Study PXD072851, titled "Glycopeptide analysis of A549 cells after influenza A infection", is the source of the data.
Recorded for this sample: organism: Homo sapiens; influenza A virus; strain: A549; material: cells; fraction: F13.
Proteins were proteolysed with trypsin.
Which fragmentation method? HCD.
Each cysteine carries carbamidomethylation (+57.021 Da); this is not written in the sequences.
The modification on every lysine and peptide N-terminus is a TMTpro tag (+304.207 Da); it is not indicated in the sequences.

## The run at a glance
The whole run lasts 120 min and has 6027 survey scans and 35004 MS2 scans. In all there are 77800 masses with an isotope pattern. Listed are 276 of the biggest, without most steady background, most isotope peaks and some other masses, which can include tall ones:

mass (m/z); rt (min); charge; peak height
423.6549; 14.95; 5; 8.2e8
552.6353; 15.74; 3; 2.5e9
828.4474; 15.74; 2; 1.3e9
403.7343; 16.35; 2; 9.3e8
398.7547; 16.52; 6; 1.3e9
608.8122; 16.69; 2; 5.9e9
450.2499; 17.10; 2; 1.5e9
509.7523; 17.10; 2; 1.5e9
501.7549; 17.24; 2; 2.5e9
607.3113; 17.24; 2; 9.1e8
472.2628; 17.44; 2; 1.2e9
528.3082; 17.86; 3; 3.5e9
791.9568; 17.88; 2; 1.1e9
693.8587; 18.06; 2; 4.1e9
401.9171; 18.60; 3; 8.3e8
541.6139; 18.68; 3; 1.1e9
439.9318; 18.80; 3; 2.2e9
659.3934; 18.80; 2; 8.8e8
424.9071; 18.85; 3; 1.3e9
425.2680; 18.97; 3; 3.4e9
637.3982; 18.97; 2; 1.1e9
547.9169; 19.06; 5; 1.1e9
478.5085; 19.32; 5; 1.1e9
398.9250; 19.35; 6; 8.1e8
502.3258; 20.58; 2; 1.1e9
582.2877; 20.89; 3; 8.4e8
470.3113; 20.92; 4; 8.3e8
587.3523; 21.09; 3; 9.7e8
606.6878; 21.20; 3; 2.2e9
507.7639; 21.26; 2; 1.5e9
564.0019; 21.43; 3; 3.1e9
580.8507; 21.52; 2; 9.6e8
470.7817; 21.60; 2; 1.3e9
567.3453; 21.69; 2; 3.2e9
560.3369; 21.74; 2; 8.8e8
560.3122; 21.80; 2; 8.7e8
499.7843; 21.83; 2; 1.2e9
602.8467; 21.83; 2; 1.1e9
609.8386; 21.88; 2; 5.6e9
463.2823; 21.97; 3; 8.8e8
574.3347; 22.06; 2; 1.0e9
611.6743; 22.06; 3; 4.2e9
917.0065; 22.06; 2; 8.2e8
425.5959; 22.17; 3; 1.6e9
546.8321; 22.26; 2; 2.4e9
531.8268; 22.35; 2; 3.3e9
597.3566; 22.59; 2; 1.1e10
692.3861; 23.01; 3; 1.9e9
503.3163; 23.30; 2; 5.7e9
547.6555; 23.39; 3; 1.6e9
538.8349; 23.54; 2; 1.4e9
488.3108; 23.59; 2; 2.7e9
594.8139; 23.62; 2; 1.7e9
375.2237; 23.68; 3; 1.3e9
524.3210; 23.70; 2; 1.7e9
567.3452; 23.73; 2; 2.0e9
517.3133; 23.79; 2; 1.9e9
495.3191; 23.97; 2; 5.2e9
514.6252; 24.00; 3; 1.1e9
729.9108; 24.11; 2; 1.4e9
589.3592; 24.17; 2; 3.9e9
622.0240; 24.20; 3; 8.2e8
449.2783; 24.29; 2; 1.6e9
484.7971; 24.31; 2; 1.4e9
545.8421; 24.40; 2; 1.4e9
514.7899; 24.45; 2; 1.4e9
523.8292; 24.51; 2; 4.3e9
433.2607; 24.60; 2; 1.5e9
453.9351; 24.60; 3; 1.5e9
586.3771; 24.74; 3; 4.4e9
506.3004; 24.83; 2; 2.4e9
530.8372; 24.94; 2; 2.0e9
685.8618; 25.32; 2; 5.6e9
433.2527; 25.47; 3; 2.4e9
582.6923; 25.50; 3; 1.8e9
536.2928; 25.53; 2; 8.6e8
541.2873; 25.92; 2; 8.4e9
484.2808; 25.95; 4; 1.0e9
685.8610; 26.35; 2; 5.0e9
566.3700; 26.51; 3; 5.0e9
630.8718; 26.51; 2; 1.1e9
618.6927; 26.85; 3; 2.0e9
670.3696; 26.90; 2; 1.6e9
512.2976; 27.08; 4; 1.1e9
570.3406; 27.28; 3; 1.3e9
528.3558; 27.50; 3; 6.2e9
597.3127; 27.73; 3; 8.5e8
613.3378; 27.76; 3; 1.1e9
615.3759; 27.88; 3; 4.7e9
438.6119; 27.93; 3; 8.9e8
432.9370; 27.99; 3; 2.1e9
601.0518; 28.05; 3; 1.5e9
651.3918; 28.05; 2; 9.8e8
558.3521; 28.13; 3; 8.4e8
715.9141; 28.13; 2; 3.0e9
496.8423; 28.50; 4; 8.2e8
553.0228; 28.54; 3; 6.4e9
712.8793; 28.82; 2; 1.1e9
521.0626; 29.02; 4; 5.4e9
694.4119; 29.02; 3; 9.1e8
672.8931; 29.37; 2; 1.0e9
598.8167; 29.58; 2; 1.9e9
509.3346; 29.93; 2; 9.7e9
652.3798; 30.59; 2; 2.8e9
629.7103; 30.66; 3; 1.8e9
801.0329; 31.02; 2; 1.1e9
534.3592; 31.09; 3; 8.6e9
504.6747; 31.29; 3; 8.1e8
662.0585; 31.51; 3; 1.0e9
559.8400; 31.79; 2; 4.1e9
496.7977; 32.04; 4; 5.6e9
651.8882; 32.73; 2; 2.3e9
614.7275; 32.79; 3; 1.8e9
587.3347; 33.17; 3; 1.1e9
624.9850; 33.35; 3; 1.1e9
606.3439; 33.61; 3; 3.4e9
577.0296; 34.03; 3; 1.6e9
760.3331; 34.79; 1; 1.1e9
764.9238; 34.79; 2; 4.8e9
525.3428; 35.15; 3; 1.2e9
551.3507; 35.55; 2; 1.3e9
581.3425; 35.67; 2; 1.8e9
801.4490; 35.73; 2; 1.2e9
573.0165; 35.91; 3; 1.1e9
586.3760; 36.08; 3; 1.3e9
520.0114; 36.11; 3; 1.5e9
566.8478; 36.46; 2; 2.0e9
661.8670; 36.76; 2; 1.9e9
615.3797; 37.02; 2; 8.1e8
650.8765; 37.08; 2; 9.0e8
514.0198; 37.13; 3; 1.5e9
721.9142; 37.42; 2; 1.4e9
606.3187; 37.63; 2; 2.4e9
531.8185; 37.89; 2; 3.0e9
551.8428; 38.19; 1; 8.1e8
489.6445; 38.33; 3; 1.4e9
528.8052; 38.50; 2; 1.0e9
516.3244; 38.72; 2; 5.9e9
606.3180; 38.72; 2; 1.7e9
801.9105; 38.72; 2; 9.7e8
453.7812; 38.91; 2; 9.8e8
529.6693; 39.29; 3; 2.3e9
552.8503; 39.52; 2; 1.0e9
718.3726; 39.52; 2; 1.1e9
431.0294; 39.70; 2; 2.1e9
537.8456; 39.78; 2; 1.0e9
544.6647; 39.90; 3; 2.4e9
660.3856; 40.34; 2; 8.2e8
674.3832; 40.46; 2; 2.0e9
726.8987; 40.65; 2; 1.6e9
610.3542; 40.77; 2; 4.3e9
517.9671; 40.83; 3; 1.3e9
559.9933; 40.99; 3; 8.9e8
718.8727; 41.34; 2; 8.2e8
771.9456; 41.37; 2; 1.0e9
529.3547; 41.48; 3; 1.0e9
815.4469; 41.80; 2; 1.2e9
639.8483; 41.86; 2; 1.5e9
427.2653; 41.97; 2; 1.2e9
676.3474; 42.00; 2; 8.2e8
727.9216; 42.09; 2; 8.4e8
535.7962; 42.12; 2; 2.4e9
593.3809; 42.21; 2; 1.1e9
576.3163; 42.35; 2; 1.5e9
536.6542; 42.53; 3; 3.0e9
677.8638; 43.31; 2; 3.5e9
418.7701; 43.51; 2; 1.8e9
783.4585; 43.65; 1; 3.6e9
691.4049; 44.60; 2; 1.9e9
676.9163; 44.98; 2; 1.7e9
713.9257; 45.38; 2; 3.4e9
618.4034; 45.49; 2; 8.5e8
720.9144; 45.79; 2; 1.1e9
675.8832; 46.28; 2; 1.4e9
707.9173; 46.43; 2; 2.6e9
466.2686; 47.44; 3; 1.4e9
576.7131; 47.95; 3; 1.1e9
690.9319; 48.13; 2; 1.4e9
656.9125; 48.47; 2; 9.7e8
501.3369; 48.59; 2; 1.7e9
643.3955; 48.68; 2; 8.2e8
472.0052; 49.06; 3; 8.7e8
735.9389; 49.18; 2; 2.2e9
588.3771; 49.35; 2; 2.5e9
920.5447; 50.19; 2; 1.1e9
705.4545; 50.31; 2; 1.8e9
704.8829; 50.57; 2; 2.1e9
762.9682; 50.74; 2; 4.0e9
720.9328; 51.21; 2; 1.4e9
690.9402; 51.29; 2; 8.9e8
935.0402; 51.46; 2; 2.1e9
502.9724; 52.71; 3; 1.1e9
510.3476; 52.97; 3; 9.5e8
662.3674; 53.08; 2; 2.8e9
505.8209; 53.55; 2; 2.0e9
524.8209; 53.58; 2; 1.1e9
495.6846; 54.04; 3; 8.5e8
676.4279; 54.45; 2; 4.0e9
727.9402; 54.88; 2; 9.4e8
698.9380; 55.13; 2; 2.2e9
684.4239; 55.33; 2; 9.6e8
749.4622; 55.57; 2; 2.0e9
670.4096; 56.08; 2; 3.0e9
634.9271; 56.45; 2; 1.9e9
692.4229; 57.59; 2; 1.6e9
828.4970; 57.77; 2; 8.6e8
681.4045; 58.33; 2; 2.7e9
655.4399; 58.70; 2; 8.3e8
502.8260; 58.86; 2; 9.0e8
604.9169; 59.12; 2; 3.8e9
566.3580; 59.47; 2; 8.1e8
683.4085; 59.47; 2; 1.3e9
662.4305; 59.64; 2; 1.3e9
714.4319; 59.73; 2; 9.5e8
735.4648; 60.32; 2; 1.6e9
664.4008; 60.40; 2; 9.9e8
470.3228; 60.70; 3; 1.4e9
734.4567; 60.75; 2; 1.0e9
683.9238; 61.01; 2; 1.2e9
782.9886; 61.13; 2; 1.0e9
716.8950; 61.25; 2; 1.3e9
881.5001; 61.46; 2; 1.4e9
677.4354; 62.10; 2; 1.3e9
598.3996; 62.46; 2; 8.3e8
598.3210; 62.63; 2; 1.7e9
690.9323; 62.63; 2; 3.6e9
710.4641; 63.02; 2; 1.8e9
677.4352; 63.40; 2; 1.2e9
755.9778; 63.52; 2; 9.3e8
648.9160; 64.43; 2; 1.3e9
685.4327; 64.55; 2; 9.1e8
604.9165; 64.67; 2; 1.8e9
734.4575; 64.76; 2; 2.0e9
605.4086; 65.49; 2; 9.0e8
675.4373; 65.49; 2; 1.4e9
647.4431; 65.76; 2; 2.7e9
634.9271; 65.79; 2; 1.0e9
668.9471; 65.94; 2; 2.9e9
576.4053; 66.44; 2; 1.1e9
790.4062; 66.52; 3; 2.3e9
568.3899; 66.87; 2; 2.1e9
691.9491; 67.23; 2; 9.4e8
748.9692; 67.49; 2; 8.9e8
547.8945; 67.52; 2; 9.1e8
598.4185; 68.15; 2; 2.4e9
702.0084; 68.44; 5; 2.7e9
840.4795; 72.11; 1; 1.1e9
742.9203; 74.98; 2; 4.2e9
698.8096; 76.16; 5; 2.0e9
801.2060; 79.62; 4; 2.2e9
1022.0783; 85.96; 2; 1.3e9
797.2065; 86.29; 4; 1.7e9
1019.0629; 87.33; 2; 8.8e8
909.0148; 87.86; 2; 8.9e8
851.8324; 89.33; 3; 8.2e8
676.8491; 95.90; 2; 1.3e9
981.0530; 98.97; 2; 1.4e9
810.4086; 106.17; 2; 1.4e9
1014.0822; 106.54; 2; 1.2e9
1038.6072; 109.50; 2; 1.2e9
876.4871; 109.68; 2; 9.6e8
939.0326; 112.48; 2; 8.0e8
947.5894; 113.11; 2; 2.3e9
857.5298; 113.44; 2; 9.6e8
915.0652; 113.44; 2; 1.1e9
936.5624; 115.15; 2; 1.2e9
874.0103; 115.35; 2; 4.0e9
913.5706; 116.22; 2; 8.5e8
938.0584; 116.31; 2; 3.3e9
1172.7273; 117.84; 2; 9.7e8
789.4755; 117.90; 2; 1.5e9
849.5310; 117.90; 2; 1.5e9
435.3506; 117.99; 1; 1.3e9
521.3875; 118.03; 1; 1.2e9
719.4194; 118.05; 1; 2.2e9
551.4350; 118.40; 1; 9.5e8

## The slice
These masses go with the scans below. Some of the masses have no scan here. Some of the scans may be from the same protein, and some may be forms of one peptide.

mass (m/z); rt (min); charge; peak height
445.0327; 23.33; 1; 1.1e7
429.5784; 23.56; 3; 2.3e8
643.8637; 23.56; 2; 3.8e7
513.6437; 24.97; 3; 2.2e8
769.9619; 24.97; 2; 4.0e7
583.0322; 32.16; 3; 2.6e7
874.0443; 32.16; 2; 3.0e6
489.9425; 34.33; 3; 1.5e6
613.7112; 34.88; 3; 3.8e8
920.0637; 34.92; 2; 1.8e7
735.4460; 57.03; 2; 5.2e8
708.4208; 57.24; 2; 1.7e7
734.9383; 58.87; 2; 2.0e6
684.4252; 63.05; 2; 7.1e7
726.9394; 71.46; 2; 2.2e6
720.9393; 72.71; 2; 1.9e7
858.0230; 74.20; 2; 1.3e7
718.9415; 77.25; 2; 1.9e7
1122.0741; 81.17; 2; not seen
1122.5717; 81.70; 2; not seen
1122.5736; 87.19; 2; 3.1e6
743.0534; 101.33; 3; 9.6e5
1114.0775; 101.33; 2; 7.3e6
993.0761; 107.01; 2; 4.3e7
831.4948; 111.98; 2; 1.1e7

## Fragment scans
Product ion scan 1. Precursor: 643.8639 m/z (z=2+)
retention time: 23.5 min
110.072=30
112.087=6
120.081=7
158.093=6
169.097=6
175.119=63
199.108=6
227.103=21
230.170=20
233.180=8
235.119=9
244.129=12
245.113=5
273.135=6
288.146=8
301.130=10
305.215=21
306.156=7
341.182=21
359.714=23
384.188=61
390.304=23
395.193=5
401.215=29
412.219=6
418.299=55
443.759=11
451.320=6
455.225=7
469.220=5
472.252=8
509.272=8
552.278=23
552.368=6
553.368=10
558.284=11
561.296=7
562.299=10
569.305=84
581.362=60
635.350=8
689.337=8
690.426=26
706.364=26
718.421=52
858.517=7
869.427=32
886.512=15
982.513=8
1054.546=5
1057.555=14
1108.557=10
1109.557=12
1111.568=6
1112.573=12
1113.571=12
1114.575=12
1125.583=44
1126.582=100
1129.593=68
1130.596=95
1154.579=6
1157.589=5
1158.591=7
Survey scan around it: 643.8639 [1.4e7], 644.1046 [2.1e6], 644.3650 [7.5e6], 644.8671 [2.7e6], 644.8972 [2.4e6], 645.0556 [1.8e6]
Best candidate: LYHPAPER
Confidence: near certain
Protein: UPF0598 protein C8orf82 (C8orf82, Q6P1X6)
Marked peaks:
immonium H 110.072
immonium R-NH3 112.087
y1-NH3 158.093
int. PA 169.097
y1 175.119
int. PE-CO 199.108
int. PE 227.103
int. HP 235.119
int. YH-CO 273.135
int. YH 301.130
cleaved tag 305.215
int. HPA 306.156
y3-NH3 384.188
a1 390.304
int. PAPE 395.193
y3 401.215
b1 418.299
b5^2+ 443.759
y4-NH3 455.225
int. YHPA 469.220
y4 472.252
y5-NH3 552.278
a2 553.368
y5 569.305
b2 581.362
precursor-NH3^2+ 635.350
y6-NH3 689.337
a3 690.426
y6 706.364
b3 718.421
a5 858.517
y7 869.427
b5 886.512

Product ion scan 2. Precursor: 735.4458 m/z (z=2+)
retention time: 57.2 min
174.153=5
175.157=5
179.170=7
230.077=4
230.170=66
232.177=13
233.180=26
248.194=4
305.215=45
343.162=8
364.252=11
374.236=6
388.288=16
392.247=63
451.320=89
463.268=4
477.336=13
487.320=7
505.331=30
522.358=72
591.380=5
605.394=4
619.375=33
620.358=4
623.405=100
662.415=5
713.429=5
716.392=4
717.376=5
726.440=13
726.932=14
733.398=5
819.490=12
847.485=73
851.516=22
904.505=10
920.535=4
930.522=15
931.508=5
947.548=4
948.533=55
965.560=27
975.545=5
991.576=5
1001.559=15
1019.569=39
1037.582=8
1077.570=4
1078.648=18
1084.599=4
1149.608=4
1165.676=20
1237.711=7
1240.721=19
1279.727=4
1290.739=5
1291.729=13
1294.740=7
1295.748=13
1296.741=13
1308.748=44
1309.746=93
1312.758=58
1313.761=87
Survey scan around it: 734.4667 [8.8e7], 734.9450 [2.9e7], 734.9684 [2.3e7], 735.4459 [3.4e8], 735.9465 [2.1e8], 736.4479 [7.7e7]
Best candidate: SLNDITAK
Confidence: near certain
Protein: ATP synthase peripheral stalk subunit OSCP, mitochondrial (ATP5PO, P48047)
Marked peaks:
int. ND 230.077
cleaved tag 305.215
int. LND 343.162
a1 364.252
b1 392.247
y1 451.320
a2 477.336
b2-H2O 487.320
b2 505.331
y2 522.358
a3 591.380
y3-H2O 605.394
b3 619.375
y3 623.405
b4-H2O 716.392
b4-NH3 717.376
precursor-H2O^2+ 726.440
precursor-NH3^2+ 726.932
a5 819.490
b5 847.485
y5 851.516
a6 920.535
b6-H2O 930.522
b6-NH3 931.508
y6-H2O 947.548
b6 948.533
y6 965.560
a7 991.576
b7-H2O 1001.559
b7 1019.569
y7 1078.648

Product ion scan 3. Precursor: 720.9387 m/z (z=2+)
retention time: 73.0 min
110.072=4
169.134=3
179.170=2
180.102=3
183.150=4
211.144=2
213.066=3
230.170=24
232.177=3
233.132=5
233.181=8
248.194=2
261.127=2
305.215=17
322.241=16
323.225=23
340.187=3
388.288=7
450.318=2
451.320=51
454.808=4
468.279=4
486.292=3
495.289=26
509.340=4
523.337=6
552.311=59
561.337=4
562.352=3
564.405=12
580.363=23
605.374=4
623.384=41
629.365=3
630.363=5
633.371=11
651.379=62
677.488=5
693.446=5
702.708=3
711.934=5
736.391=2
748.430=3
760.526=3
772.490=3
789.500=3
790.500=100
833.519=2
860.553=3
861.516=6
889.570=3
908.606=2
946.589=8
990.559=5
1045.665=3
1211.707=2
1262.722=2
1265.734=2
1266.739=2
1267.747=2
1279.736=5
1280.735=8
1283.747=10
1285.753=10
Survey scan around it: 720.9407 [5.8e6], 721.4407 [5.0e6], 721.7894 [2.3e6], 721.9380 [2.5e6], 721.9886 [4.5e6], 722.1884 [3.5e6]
Best candidate: W(kyn)GVPIEK
Confidence: very likely
Protein: DNA topoisomerase 1 (TOP1, P11387)
Marked peaks:
int. PI-CO 183.150
int. PI 211.144
cleaved tag 305.215
int. PIE 340.187
y1 451.320
b1 495.289
b2 552.311
y2-H2O 562.352
y2 580.363
a3 623.384
b3-H2O 633.371
b3 651.379
y3 693.446
precursor-H2O^2+ 711.934
b4 748.430
y4-H2O 772.490
y4 790.500
a5 833.519
b5 861.516
y5 889.570
y6 946.589
b6 990.559

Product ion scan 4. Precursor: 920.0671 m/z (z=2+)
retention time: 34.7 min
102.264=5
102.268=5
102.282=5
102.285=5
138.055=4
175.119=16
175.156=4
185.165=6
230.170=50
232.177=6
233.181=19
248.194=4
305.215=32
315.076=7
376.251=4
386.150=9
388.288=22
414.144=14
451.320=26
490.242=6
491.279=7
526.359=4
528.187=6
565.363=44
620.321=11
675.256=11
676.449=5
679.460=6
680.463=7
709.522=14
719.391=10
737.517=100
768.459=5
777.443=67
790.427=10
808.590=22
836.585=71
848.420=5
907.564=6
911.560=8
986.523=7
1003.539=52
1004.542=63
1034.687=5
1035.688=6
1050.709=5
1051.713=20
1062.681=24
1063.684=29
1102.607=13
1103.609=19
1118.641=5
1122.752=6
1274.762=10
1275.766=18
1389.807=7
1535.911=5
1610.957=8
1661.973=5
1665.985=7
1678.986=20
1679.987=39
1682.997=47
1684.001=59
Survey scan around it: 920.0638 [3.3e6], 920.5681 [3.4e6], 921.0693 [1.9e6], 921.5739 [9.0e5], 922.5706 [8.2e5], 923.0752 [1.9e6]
Best candidate: KVPEPDNK
Confidence: very likely
Protein: DNA topoisomerase 1 (TOP1, P11387)
Marked peaks:
cleaved tag 305.215
y1 451.320
y2 565.363
a1 709.522
b1 737.517
y4 777.443
a2 808.590
b2 836.585
y6 1003.539
y6 M+1 1004.542
a4 1034.687
a4 M+1 1035.688
b4 1062.681
b4 M+1 1063.684
y7 1102.607
b6 1274.762

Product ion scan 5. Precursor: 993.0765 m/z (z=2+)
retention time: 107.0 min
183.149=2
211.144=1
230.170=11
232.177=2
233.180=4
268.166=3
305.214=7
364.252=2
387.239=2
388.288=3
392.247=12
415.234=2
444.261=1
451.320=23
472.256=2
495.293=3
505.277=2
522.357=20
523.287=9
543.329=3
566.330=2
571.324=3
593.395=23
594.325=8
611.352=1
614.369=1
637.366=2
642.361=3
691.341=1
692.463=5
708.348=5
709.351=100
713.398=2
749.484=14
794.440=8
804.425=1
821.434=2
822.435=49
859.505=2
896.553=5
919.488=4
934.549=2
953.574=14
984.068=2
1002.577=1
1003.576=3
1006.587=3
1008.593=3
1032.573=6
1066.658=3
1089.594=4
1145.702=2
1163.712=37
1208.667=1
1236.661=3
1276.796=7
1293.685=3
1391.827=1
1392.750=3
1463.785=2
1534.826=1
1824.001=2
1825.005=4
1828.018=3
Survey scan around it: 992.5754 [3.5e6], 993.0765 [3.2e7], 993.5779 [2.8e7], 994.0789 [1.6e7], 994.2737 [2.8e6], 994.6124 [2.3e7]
Best candidate: unassigned

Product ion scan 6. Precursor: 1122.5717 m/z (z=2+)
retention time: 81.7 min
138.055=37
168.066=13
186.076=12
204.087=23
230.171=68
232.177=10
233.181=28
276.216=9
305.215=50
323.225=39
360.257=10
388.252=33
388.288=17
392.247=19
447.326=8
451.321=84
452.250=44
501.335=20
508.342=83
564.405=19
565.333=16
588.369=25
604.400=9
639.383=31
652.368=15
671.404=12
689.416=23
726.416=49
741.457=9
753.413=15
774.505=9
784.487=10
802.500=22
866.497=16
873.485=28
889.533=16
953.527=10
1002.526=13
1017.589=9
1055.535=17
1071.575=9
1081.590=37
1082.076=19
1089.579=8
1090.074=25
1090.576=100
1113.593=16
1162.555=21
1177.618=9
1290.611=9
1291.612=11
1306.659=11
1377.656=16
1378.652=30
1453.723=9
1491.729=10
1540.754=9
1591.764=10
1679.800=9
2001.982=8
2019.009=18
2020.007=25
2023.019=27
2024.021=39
Best candidate: M(ox)LSTLSQCEFSMGK at M+1
Confidence: near certain
Protein: THO complex subunit 7 (THOC7, Q6I9Y2)
Marked peaks:
cleaved tag 305.215
y1 451.321
b1 452.250
b2-CH4SO 501.335
y2 508.342
b2 565.333
b3-CH4SO 588.369
y3 639.383
b3 652.368
b4-CH4SO 689.416
y4 726.416
b4 753.413
b5-CH4SO 802.500
b5 866.497
y5 873.485
b6-CH4SO 889.533
b6 953.527
y6 1002.526
b7-CH4SO 1017.589
b7 1081.590
precursor-CH4SO^2+ 1090.074
precursor-CH4SO^2+ M+1 1090.576
y7 1162.555
b8-CH4SO 1177.618
y8 1290.611
y8 M+1 1291.612
b9-CH4SO 1306.659
y9 1377.656
y9 M+1 1378.652

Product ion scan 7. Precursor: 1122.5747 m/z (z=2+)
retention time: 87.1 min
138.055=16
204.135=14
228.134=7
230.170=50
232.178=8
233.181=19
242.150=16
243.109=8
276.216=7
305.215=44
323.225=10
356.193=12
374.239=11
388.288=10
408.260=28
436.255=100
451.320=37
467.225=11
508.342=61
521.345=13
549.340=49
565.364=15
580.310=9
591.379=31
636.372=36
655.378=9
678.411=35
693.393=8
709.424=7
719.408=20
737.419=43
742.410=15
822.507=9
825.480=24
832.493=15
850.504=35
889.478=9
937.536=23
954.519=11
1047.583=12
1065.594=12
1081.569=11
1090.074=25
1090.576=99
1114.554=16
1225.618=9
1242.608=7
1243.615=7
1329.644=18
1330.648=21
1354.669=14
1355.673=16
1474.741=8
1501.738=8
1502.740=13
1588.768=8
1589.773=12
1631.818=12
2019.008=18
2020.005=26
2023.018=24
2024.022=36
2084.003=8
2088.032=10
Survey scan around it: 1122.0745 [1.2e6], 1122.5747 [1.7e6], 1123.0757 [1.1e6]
Best candidate: MLSTLSQCEFSM(ox)GK at M+1
Confidence: near certain
Protein: THO complex subunit 7 (THOC7, Q6I9Y2)
Marked peaks:
cleaved tag 305.215
a1 408.260
b1 436.255
y1 451.320
y2 508.342
a2 521.345
b2 549.340
y3-CH4SO 591.379
b3 636.372
y3 655.378
y4-CH4SO 678.411
a4 709.424
b4-H2O 719.408
b4 737.419
y4 742.410
a5 822.507
y5-CH4SO 825.480
b5-H2O 832.493
b5 850.504
y5 889.478
b6 937.536
y6-CH4SO 954.519
b7-H2O 1047.583
b7 1065.594
precursor-CH4SO^2+ 1090.074
precursor-CH4SO^2+ M+1 1090.576
y7-CH4SO 1114.554
b8 1225.618
y8-CH4SO 1242.608
y8-CH4SO M+1 1243.615
y9-CH4SO 1329.644
y9-CH4SO M+1 1330.648
b9 1354.669
b9 M+1 1355.673
b10 1501.738
b10 M+1 1502.740
b11 1588.768
y11-H2O 1589.773

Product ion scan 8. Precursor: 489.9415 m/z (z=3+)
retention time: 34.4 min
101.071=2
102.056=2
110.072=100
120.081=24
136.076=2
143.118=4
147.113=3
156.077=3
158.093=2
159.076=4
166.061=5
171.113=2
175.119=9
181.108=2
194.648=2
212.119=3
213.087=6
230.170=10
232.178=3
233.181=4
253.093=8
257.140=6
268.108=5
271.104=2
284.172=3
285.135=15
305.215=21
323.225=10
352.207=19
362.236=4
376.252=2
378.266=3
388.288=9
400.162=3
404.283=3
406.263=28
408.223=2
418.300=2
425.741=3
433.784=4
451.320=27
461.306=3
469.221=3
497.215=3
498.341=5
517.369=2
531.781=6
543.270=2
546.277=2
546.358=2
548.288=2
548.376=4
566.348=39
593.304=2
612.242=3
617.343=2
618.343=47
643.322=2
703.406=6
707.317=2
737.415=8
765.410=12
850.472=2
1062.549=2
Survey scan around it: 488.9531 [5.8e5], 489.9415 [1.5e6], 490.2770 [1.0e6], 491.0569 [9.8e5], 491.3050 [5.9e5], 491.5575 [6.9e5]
Best candidate: TPDFHDK
Confidence: near certain
Protein: Cytochrome c oxidase subunit 7B, mitochondrial (COX7B, P24311)
Marked peaks:
immonium H 110.072
immonium F 120.081
int. PD 213.087
int. HD 253.093
int. FH-CO 257.140
int. FH 285.135
cleaved tag 305.215
y3^2+ 352.207
a1 378.266
int. DFH 400.162
b1 406.263
y4^2+ 425.741
y1 451.320
int. PDFH 497.215
y6^2+ 531.781
y2 566.348
int. PDFHD 612.242
b3 618.343
y3 703.406
a4 737.415
b4 765.410
y4 850.472
y6 1062.549

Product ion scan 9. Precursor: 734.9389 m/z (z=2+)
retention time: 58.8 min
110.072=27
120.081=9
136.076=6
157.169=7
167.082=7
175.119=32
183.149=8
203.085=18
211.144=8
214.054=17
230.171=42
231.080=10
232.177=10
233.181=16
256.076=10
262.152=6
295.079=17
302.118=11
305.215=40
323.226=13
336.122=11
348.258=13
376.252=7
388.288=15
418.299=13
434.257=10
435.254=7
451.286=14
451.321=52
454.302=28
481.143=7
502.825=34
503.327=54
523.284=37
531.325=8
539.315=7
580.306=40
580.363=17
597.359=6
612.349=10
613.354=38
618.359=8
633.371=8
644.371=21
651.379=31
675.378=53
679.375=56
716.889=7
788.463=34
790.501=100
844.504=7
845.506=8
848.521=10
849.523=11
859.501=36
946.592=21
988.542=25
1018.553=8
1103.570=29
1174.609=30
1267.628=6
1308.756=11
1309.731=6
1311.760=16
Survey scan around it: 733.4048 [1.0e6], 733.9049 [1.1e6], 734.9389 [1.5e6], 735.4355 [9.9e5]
Compared with scan 3, the neutral mass is about 28.00 Da heavier. Shared peaks include scan 3's y1, y2, y4 and y6. Moved by the same mass: that scan's b1 to 523.284, b2 to 580.306, b3 to 679.375, b6 to 1018.553.
Best candidate: W(diox)GVPIEK
Confidence: very likely
Protein: DNA topoisomerase 1 (TOP1, P11387)
Marked peaks:
cleaved tag 305.215
y1 451.321
b1 523.284
b2 580.306
y2 580.363
a3 651.379
b3 679.375
y4 790.501
y6 946.592
b6 1018.553

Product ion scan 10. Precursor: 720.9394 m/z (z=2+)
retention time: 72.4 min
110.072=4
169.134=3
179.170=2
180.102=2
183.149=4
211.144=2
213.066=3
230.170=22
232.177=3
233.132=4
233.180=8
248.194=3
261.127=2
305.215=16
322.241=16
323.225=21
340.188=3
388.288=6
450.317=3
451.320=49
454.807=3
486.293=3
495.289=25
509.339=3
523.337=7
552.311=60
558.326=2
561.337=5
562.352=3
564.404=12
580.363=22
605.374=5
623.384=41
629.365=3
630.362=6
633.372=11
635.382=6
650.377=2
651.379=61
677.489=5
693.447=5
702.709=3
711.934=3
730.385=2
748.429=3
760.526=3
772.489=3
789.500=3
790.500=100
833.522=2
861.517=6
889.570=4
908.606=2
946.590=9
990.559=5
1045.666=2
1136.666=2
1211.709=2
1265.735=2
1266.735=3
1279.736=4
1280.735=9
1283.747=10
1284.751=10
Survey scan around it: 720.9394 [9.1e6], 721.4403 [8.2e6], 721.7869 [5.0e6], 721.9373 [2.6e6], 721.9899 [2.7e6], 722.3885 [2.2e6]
Same precursor as scan 3. The peaks in common include scan 3's b5, b6, y1, y2, y3, y4, y5 and y6.
Best candidate: W(kyn)GVPIEK
Confidence: very likely
Protein: DNA topoisomerase 1 (TOP1, P11387)
Marked peaks:
int. PI-CO 183.149
int. PI 211.144
cleaved tag 305.215
int. PIE 340.188
y1 451.320
b1 495.289
b2 552.311
y2-H2O 562.352
y2 580.363
a3 623.384
b3-H2O 633.372
b3 651.379
y3 693.447
precursor-H2O^2+ 711.934
b4 748.429
y4-H2O 772.489
y4 790.500
a5 833.522
b5 861.517
y5 889.570
y6 946.590
b6 990.559

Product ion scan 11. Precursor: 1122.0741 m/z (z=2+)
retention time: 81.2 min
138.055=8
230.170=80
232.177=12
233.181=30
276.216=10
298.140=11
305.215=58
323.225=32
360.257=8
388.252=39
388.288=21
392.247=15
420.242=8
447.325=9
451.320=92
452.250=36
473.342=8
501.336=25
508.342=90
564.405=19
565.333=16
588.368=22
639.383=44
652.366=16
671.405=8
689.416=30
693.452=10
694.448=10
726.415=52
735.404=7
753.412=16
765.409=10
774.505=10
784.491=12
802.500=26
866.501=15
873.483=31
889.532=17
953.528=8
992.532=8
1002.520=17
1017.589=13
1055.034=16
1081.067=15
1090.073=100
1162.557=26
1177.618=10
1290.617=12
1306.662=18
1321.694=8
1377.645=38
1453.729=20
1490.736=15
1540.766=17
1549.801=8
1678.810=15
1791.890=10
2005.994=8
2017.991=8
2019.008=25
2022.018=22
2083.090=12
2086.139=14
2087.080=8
Best candidate: M(ox)LSTLSQCEFSMGK
Confidence: near certain
Protein: THO complex subunit 7 (THOC7, Q6I9Y2)
Marked peaks:
cleaved tag 305.215
y1 451.320
b1 452.250
b2-CH4SO 501.336
y2 508.342
b2 565.333
b3-CH4SO 588.368
y3 639.383
b3 652.366
b4-CH4SO 689.416
y4 726.415
b4-H2O 735.404
b4 753.412
b5-CH4SO 802.500
b5 866.501
y5 873.483
b6-CH4SO 889.532
b6 953.528
y6 1002.520
b7-CH4SO 1017.589
precursor-CH4SO^2+ 1090.073
y7 1162.557
b8-CH4SO 1177.618
y8 1290.617
b9-CH4SO 1306.662
y9 1377.645
b10-CH4SO 1453.729
y10 1490.736
b11-CH4SO 1540.766
y12 1678.810
y13 1791.890

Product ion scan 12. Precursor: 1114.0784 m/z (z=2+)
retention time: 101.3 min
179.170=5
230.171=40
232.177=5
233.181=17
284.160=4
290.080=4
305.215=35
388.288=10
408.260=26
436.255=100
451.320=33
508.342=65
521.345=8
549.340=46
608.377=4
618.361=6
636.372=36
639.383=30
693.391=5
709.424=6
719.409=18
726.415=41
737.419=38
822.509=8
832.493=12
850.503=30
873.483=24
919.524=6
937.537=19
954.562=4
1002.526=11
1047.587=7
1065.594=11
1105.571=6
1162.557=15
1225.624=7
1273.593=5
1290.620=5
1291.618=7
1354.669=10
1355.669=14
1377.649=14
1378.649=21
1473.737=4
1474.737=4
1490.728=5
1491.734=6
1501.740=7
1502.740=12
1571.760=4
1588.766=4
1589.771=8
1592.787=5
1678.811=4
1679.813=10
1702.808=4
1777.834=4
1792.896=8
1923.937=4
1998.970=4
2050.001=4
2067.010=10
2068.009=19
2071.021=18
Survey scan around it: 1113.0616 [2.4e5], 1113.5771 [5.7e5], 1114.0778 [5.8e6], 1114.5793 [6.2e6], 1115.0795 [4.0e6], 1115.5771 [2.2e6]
Compared with scan 11, this peptide measures about 15.99 Da lighter. Shared peaks include scan 11's y4, y5, y6, y7, y8, y9, y10 and y12. Shifted by that mass: that scan's b1 to 436.255, b2 to 549.340, b3 to 636.372, b4 to 737.419, b5 to 850.503.
Best candidate: MLSTLSQCEFSMGK
Confidence: near certain
Protein: THO complex subunit 7 (THOC7, Q6I9Y2)
Marked peaks:
int. CE 290.080
cleaved tag 305.215
a1 408.260
b1 436.255
y1 451.320
y2 508.342
a2 521.345
b2 549.340
a3 608.377
b3-H2O 618.361
b3 636.372
y3 639.383
a4 709.424
b4-H2O 719.409
y4 726.415
b4 737.419
a5 822.509
b5-H2O 832.493
b5 850.503
y5 873.483
b6-H2O 919.524
b6 937.537
y6 1002.526
b7-H2O 1047.587
b7 1065.594
precursor-NH3^2+ 1105.571
y7 1162.557
b8 1225.624
y8-NH3 1273.593
y8 1290.620
y8 M+1 1291.618
b9 1354.669
b9 M+1 1355.669
y9 1377.649
y9 M+1 1378.649
a10 1473.737
a10 M+1 1474.737
y10 1490.728
y10 M+1 1491.734
b10 1501.740
b10 M+1 1502.740
b11 1588.766
y12 1678.811

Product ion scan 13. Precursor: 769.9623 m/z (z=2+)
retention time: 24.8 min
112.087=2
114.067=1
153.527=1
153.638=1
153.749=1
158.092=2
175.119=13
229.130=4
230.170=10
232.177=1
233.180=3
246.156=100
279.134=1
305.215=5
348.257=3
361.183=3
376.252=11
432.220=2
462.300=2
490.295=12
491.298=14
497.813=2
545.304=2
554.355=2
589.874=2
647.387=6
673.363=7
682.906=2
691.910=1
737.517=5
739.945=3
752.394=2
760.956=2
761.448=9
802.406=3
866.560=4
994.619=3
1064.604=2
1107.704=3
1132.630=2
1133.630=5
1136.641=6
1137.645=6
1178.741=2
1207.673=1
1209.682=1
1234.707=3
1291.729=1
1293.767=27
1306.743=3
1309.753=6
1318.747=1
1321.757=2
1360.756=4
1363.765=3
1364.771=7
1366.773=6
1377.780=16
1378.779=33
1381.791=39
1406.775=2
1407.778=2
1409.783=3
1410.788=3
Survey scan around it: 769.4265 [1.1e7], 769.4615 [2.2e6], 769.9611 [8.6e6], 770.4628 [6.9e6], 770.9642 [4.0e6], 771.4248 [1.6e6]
Best candidate: KEQLADAR
Confidence: near certain
Protein: DNA topoisomerase 1 (TOP1, P11387)
Marked peaks:
immonium R-NH3 112.087
y1-NH3 158.092
y1 175.119
y2-NH3 229.130
y2 246.156
cleaved tag 305.215
y3 361.183
y4 432.220
y5 545.304
b4^2+ 554.355
b5^2+ 589.874
b6^2+ 647.387
y6 673.363
b7^2+ 682.906
b1 737.517
precursor-H2O^2+ 760.956
precursor-NH3^2+ 761.448
y7 802.406
b2 866.560
b3 994.619
b4 1107.704
b5 1178.741
b6 1293.767

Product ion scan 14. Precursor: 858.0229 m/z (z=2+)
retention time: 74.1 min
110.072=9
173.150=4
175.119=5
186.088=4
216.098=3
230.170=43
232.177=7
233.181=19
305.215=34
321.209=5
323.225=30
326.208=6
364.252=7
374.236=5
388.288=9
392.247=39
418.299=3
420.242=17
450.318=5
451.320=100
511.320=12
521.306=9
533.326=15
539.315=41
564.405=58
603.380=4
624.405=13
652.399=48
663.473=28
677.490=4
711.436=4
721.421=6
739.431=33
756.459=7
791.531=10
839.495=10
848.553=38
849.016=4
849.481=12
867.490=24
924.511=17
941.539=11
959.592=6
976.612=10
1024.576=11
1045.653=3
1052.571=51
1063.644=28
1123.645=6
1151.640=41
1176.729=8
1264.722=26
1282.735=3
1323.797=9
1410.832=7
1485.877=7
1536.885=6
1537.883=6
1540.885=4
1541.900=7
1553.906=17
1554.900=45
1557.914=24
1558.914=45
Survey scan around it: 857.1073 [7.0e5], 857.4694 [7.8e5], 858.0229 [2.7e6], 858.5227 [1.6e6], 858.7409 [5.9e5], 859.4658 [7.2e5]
Best candidate: SFLSQGQVLK
Confidence: near certain
Protein: ATP synthase peripheral stalk subunit OSCP, mitochondrial (ATP5PO, P48047)
Marked peaks:
int. QG 186.088
int. SQ 216.098
cleaved tag 305.215
a1 364.252
b1 392.247
y1 451.320
a2 511.320
b2-H2O 521.306
b2 539.315
y2 564.405
a3 624.405
b3 652.399
y3 663.473
a4 711.436
b4-H2O 721.421
b4 739.431
y4 791.531
a5 839.495
y5 848.553
precursor-H2O^2+ 849.016
b5-H2O 849.481
b5 867.490
b6 924.511
y6-NH3 959.592
y6 976.612
a7 1024.576
b7 1052.571
y7 1063.644
a8 1123.645
b8 1151.640
y8 1176.729
b9 1264.722
y9 1323.797

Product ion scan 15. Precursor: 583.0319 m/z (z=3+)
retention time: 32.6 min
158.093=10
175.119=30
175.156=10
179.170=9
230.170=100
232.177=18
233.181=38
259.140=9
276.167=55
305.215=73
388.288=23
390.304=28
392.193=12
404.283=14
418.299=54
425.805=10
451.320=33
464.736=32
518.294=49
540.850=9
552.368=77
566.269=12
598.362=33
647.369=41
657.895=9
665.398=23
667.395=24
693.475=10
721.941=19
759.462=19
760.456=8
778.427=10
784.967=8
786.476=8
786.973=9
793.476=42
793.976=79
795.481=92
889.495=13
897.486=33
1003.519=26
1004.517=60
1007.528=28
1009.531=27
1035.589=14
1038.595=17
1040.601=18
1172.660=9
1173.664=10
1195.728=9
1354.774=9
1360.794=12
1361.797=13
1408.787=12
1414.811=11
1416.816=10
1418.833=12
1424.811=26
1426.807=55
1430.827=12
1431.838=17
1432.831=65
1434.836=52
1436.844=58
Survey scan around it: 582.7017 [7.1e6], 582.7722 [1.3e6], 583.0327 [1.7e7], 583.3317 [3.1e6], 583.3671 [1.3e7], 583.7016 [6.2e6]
Best candidate: IKTEDTK
Confidence: near certain
Protein: DNA topoisomerase 1 (TOP1, P11387)
Marked peaks:
cleaved tag 305.215
a1 390.304
b1 418.299
b2^2+ 425.805
y1 451.320
b4^2+ 540.850
y2 552.368
b5^2+ 598.362
y6^2+ 665.398
y3 667.395
y4-H2O 778.427
y5 897.486
b5 1195.728

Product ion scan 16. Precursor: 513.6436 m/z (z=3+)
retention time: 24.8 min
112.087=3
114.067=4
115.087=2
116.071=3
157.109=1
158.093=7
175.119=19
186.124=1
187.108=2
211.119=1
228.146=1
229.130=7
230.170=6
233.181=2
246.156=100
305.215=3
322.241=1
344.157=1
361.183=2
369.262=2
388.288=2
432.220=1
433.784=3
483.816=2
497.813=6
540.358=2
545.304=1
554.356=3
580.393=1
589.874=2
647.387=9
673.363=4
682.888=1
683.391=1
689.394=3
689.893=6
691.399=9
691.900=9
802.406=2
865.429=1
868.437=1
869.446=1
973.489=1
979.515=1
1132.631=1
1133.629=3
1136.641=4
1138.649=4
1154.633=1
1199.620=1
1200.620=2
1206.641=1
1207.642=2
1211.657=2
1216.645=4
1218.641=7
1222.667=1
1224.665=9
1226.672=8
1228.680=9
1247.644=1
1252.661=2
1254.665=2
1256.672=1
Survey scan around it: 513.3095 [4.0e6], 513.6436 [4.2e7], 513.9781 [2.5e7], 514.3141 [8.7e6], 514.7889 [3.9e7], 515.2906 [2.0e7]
Same neutral mass as scan 13, at another charge and at about the same time. Recurring here: that scan's b6^2+, y1, y2, y3, y4, y5, y6 and y7.
Best candidate: KEQLADAR
Confidence: near certain
Protein: DNA topoisomerase 1 (TOP1, P11387)
Marked peaks:
immonium R-NH3 112.087
y1-H2O 157.109
y1-NH3 158.093
y1 175.119
y2-H2O 228.146
y2-NH3 229.130
y2 246.156
cleaved tag 305.215
y3-NH3 344.157
y3 361.183
b1^2+ 369.262
y4 432.220
b2^2+ 433.784
b3^2+ 497.813
y5 545.304
b4^2+ 554.356
b5^2+ 589.874
b6^2+ 647.387
y6 673.363
y7 802.406

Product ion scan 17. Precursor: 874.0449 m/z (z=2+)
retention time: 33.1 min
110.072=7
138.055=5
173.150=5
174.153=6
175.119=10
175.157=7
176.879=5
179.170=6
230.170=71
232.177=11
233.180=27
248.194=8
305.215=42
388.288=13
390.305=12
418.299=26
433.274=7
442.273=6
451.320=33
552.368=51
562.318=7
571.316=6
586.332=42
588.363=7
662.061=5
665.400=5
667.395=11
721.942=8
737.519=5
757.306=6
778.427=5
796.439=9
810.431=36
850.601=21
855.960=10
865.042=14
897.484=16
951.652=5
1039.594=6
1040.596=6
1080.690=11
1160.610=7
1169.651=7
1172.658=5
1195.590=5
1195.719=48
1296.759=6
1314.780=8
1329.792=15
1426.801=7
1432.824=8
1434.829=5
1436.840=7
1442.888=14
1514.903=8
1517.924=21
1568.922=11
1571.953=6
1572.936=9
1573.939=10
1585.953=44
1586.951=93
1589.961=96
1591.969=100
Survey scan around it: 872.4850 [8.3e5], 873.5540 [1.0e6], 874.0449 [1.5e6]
The same neutral mass as scan 15, in a different charge state and at about the same time. Shared peaks include that scan's b1, b5, y1, y2, y3, y5 and y6^2+.
Best candidate: IKTEDTK
Confidence: near certain
Protein: DNA topoisomerase 1 (TOP1, P11387)
Marked peaks:
cleaved tag 305.215
a1 390.305
b1 418.299
y1 451.320
y2 552.368
y6^2+ 665.400
y3 667.395
y4-H2O 778.427
y4 796.439
b2 850.601
precursor-H2O^2+ 865.042
y5 897.484
b3 951.652
b4 1080.690
b5 1195.719
b6 1296.759
y6 1329.792

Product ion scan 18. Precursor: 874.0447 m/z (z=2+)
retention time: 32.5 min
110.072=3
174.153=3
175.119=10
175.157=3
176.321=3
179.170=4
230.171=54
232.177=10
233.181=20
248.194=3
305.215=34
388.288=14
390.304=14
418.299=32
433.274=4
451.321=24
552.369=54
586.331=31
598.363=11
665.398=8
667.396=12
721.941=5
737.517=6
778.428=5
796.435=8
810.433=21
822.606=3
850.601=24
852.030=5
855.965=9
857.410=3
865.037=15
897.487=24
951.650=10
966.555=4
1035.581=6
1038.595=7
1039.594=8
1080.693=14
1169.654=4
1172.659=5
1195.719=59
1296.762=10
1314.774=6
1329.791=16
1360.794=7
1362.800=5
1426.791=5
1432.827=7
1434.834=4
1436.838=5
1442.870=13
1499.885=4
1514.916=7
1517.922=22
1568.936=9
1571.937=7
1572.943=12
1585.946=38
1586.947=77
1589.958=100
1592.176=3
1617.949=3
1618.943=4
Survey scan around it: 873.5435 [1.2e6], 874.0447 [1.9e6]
The same precursor as scan 17. Shared peaks include that scan's b6, y1, y2, y3, y4, y5, y6 and y6^2+.
Best candidate: IKTEDTK
Confidence: near certain
Protein: DNA topoisomerase 1 (TOP1, P11387)
Marked peaks:
cleaved tag 305.215
a1 390.304
b1 418.299
y1 451.321
y2 552.369
b5^2+ 598.363
y6^2+ 665.398
y3 667.396
y4-H2O 778.428
y4 796.435
a2 822.606
b2 850.601
precursor-H2O^2+ 865.037
y5 897.487
b3 951.650
b4 1080.693
b5 1195.719
b6 1296.762
y6 1329.791

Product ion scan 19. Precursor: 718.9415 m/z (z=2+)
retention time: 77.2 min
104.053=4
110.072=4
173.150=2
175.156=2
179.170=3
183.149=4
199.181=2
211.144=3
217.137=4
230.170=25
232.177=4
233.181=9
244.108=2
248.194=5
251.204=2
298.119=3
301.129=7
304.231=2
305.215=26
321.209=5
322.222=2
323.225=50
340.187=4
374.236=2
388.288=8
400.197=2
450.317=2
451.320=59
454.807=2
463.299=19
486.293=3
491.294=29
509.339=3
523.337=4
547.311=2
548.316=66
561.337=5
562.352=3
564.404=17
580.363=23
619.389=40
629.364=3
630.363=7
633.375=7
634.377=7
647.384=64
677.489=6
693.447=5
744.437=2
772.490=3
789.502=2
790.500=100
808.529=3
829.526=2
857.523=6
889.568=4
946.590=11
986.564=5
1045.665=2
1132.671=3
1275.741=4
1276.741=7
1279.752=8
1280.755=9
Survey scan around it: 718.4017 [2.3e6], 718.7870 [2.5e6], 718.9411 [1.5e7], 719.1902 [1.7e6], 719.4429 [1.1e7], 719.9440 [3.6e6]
Compared with scan 3, the neutral mass is about 3.99 Da lighter. The peaks in common include scan 3's y1, y2, y3, y4, y5 and y6. Moved by the same mass: scan 3's b1 to 491.294, b2 to 548.316, b3 to 647.384, b4 to 744.437, b5 to 857.523.
Best candidate: WGVPIEK
Confidence: near certain
Protein: DNA topoisomerase 1 (TOP1, P11387)
Marked peaks:
int. PI-CO 183.149
int. PI 211.144
cleaved tag 305.215
int. PIE 340.187
y1 451.320
a1 463.299
b1 491.294
b2 548.316
y2-H2O 562.352
y2 580.363
a3 619.389
b3 647.384
y3 693.447
b4 744.437
y4-H2O 772.490
y4 790.500
a5 829.526
b5 857.523
y5 889.568
y6 946.590
b6 986.564

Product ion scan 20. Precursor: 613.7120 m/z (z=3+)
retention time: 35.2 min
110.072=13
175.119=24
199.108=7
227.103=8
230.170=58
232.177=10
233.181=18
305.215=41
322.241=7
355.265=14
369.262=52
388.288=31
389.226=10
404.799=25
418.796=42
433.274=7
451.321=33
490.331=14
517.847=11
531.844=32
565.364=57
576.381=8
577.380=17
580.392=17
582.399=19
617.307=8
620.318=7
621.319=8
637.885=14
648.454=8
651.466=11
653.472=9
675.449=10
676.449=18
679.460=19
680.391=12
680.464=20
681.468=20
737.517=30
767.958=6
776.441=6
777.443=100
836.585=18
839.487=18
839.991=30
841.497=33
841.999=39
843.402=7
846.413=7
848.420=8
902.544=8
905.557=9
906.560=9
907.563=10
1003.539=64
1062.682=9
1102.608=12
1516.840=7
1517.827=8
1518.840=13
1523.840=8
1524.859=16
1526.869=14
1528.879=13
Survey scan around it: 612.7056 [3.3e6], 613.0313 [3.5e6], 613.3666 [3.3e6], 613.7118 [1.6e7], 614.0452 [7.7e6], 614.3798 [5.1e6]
Same neutral mass as scan 4, in a different charge state. Recurring here: scan 4's b1, b2, b4, y1, y2, y4, y6 and y7.
Best candidate: KVPEPDNK
Confidence: near certain
Protein: DNA topoisomerase 1 (TOP1, P11387)
Marked peaks:
cleaved tag 305.215
b1^2+ 369.262
y4^2+ 389.226
b2^2+ 418.796
y1 451.321
b4^2+ 531.844
y2 565.364
b6^2+ 637.885
y3 680.391
b1 737.517
y4 777.443
b2 836.585
y6 1003.539
b4 1062.682
y7 1102.608

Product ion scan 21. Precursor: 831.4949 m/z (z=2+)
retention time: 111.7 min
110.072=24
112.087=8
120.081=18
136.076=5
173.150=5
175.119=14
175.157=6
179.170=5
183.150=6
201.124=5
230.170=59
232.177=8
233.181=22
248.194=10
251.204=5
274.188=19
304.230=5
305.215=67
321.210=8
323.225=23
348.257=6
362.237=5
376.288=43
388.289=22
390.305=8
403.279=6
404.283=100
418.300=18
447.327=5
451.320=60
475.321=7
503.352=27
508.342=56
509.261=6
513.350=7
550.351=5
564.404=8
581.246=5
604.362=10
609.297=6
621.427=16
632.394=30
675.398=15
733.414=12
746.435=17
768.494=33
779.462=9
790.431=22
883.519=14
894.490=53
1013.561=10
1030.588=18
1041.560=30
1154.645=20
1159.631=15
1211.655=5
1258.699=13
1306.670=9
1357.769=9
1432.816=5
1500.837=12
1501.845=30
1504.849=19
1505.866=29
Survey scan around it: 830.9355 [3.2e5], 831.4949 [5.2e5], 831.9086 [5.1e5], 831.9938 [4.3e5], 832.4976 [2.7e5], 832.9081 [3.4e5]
Best candidate: VVEFDFLGK
Confidence: near certain
Protein: DNA topoisomerase 1 (TOP1, P11387) (or a close relative)
Marked peaks:
immonium F 120.081
cleaved tag 305.215
a1 376.288
b1 404.283
y1 451.320
b2 503.352
y2 508.342
y3 621.427
b3 632.394
y4 768.494
b4 779.462
y5 883.519
b5 894.490
y6-NH3 1013.561
y6 1030.588
b6 1041.560
b7 1154.645
y7 1159.631
b8 1211.655
y8 1258.699

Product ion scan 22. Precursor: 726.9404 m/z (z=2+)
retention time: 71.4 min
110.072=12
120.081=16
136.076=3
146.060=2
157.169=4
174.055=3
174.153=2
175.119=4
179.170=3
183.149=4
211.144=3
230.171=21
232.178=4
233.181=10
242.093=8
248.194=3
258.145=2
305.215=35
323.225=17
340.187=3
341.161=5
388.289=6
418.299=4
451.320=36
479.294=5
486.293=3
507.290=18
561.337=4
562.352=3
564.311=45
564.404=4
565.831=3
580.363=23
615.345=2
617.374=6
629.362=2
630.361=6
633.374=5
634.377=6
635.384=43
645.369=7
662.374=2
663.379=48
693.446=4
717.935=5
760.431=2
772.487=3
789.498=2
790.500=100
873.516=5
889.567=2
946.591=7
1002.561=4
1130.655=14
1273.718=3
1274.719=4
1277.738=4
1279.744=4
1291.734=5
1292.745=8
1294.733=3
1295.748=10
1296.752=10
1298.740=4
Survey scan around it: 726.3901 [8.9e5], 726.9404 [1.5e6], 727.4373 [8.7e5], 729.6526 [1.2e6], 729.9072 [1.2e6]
Against scan 19, this peptide measures about 16.00 Da heavier. The peaks in common include scan 19's y1, y2, y3, y4, y5 and y6. Shifted by that mass: that scan's b1 to 507.290, b2 to 564.311, b3 to 663.379, b4 to 760.431, b5 to 873.516.
Best candidate: W(ox)GVPIEK
Confidence: very likely
Protein: DNA topoisomerase 1 (TOP1, P11387)
Marked peaks:
int. PI-CO 183.149
int. PI 211.144
cleaved tag 305.215
int. PIE 340.187
y1 451.320
a1 479.294
b1 507.290
y2-H2O 562.352
b2 564.311
y2 580.363
a3 635.384
b3-H2O 645.369
b3 663.379
y3 693.446
precursor-H2O^2+ 717.935
b4 760.431
y4-H2O 772.487
y4 790.500
b5 873.516
y5 889.567
y6 946.591
b6 1002.561

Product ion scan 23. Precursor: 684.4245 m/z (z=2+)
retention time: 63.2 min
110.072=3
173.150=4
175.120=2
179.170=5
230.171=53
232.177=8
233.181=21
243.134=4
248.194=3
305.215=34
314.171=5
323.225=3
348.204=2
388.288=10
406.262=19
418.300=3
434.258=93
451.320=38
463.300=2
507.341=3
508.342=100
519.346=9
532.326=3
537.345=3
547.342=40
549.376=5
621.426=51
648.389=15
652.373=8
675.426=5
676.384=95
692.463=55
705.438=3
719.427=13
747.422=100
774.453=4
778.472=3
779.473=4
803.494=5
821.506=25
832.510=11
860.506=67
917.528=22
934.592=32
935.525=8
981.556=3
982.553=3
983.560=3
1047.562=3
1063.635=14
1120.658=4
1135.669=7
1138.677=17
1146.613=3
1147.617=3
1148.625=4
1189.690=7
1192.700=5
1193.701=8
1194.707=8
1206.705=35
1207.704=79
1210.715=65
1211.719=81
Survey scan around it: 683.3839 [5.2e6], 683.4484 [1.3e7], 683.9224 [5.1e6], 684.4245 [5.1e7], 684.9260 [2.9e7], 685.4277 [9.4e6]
Best candidate: ELEALGK
Confidence: near certain
Protein: THO complex subunit 7 (THOC7, Q6I9Y2)
Marked peaks:
int. LE 243.134
cleaved tag 305.215
int. LEA 314.171
a1 406.262
b1 434.258
y1 451.320
y2 508.342
a2 519.346
b2 547.342
y3 621.426
a3 648.389
b3 676.384
y4 692.463
a4 719.427
b4 747.422
y5-H2O 803.494
y5 821.506
a5 832.510
b5 860.506
b6 917.528
y6 934.592

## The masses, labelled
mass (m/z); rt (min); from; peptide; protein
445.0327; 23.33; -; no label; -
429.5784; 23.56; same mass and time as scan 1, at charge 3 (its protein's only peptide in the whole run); LYHPAPER; C8orf82 (rests on one peptide)
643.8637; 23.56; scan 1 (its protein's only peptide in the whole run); LYHPAPER; C8orf82 (rests on one peptide)
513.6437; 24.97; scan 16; KEQLADAR; TOP1
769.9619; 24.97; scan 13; KEQLADAR; TOP1
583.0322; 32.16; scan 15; IKTEDTK; TOP1
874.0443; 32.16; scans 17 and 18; IKTEDTK; TOP1
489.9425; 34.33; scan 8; TPDFHDK; COX7B
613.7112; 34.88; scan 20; KVPEPDNK; TOP1
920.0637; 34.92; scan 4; KVPEPDNK; TOP1
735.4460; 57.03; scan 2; SLNDITAK; ATP5PO
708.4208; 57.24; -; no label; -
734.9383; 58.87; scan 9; W(diox)GVPIEK; TOP1
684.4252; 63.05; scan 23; ELEALGK; THOC7
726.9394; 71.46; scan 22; W(ox)GVPIEK; TOP1
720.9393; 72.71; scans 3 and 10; W(kyn)GVPIEK; TOP1
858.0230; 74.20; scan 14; SFLSQGQVLK; ATP5PO
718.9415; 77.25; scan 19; WGVPIEK; TOP1
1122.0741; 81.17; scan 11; M(ox)LSTLSQCEFSMGK; THOC7
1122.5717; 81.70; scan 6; M(ox)LSTLSQCEFSMGK at M+1; THOC7
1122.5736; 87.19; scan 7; MLSTLSQCEFSM(ox)GK at M+1; THOC7
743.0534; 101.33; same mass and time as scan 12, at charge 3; MLSTLSQCEFSMGK; THOC7
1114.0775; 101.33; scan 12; MLSTLSQCEFSMGK; THOC7
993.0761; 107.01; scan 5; no label; -
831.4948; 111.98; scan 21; VVEFDFLGK; TOP1 (or a close relative)

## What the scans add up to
- Scans 2 and 14: 2 peptides of ATP synthase peripheral stalk subunit OSCP, mitochondrial (ATP5PO, P48047). These scans cover residues 91-98 and 163-172 of its 213 residues.
- Scans 3, 4, 9, 10, 13, 15, 16, 17, 18, 19, 20, 21 and 22: 5 peptides of DNA topoisomerase 1 (TOP1, P11387). These scans cover residues 152-158, 184-191, 524-532, 655-662 and 736-742 of its 765 residues. 1 of the peptides could also come from a close relative.
- Scans 6, 7, 11, 12 and 23: 2 peptides of THO complex subunit 7 (THOC7, Q6I9Y2). These scans cover residues 53-66 and 138-144 of its 204 residues.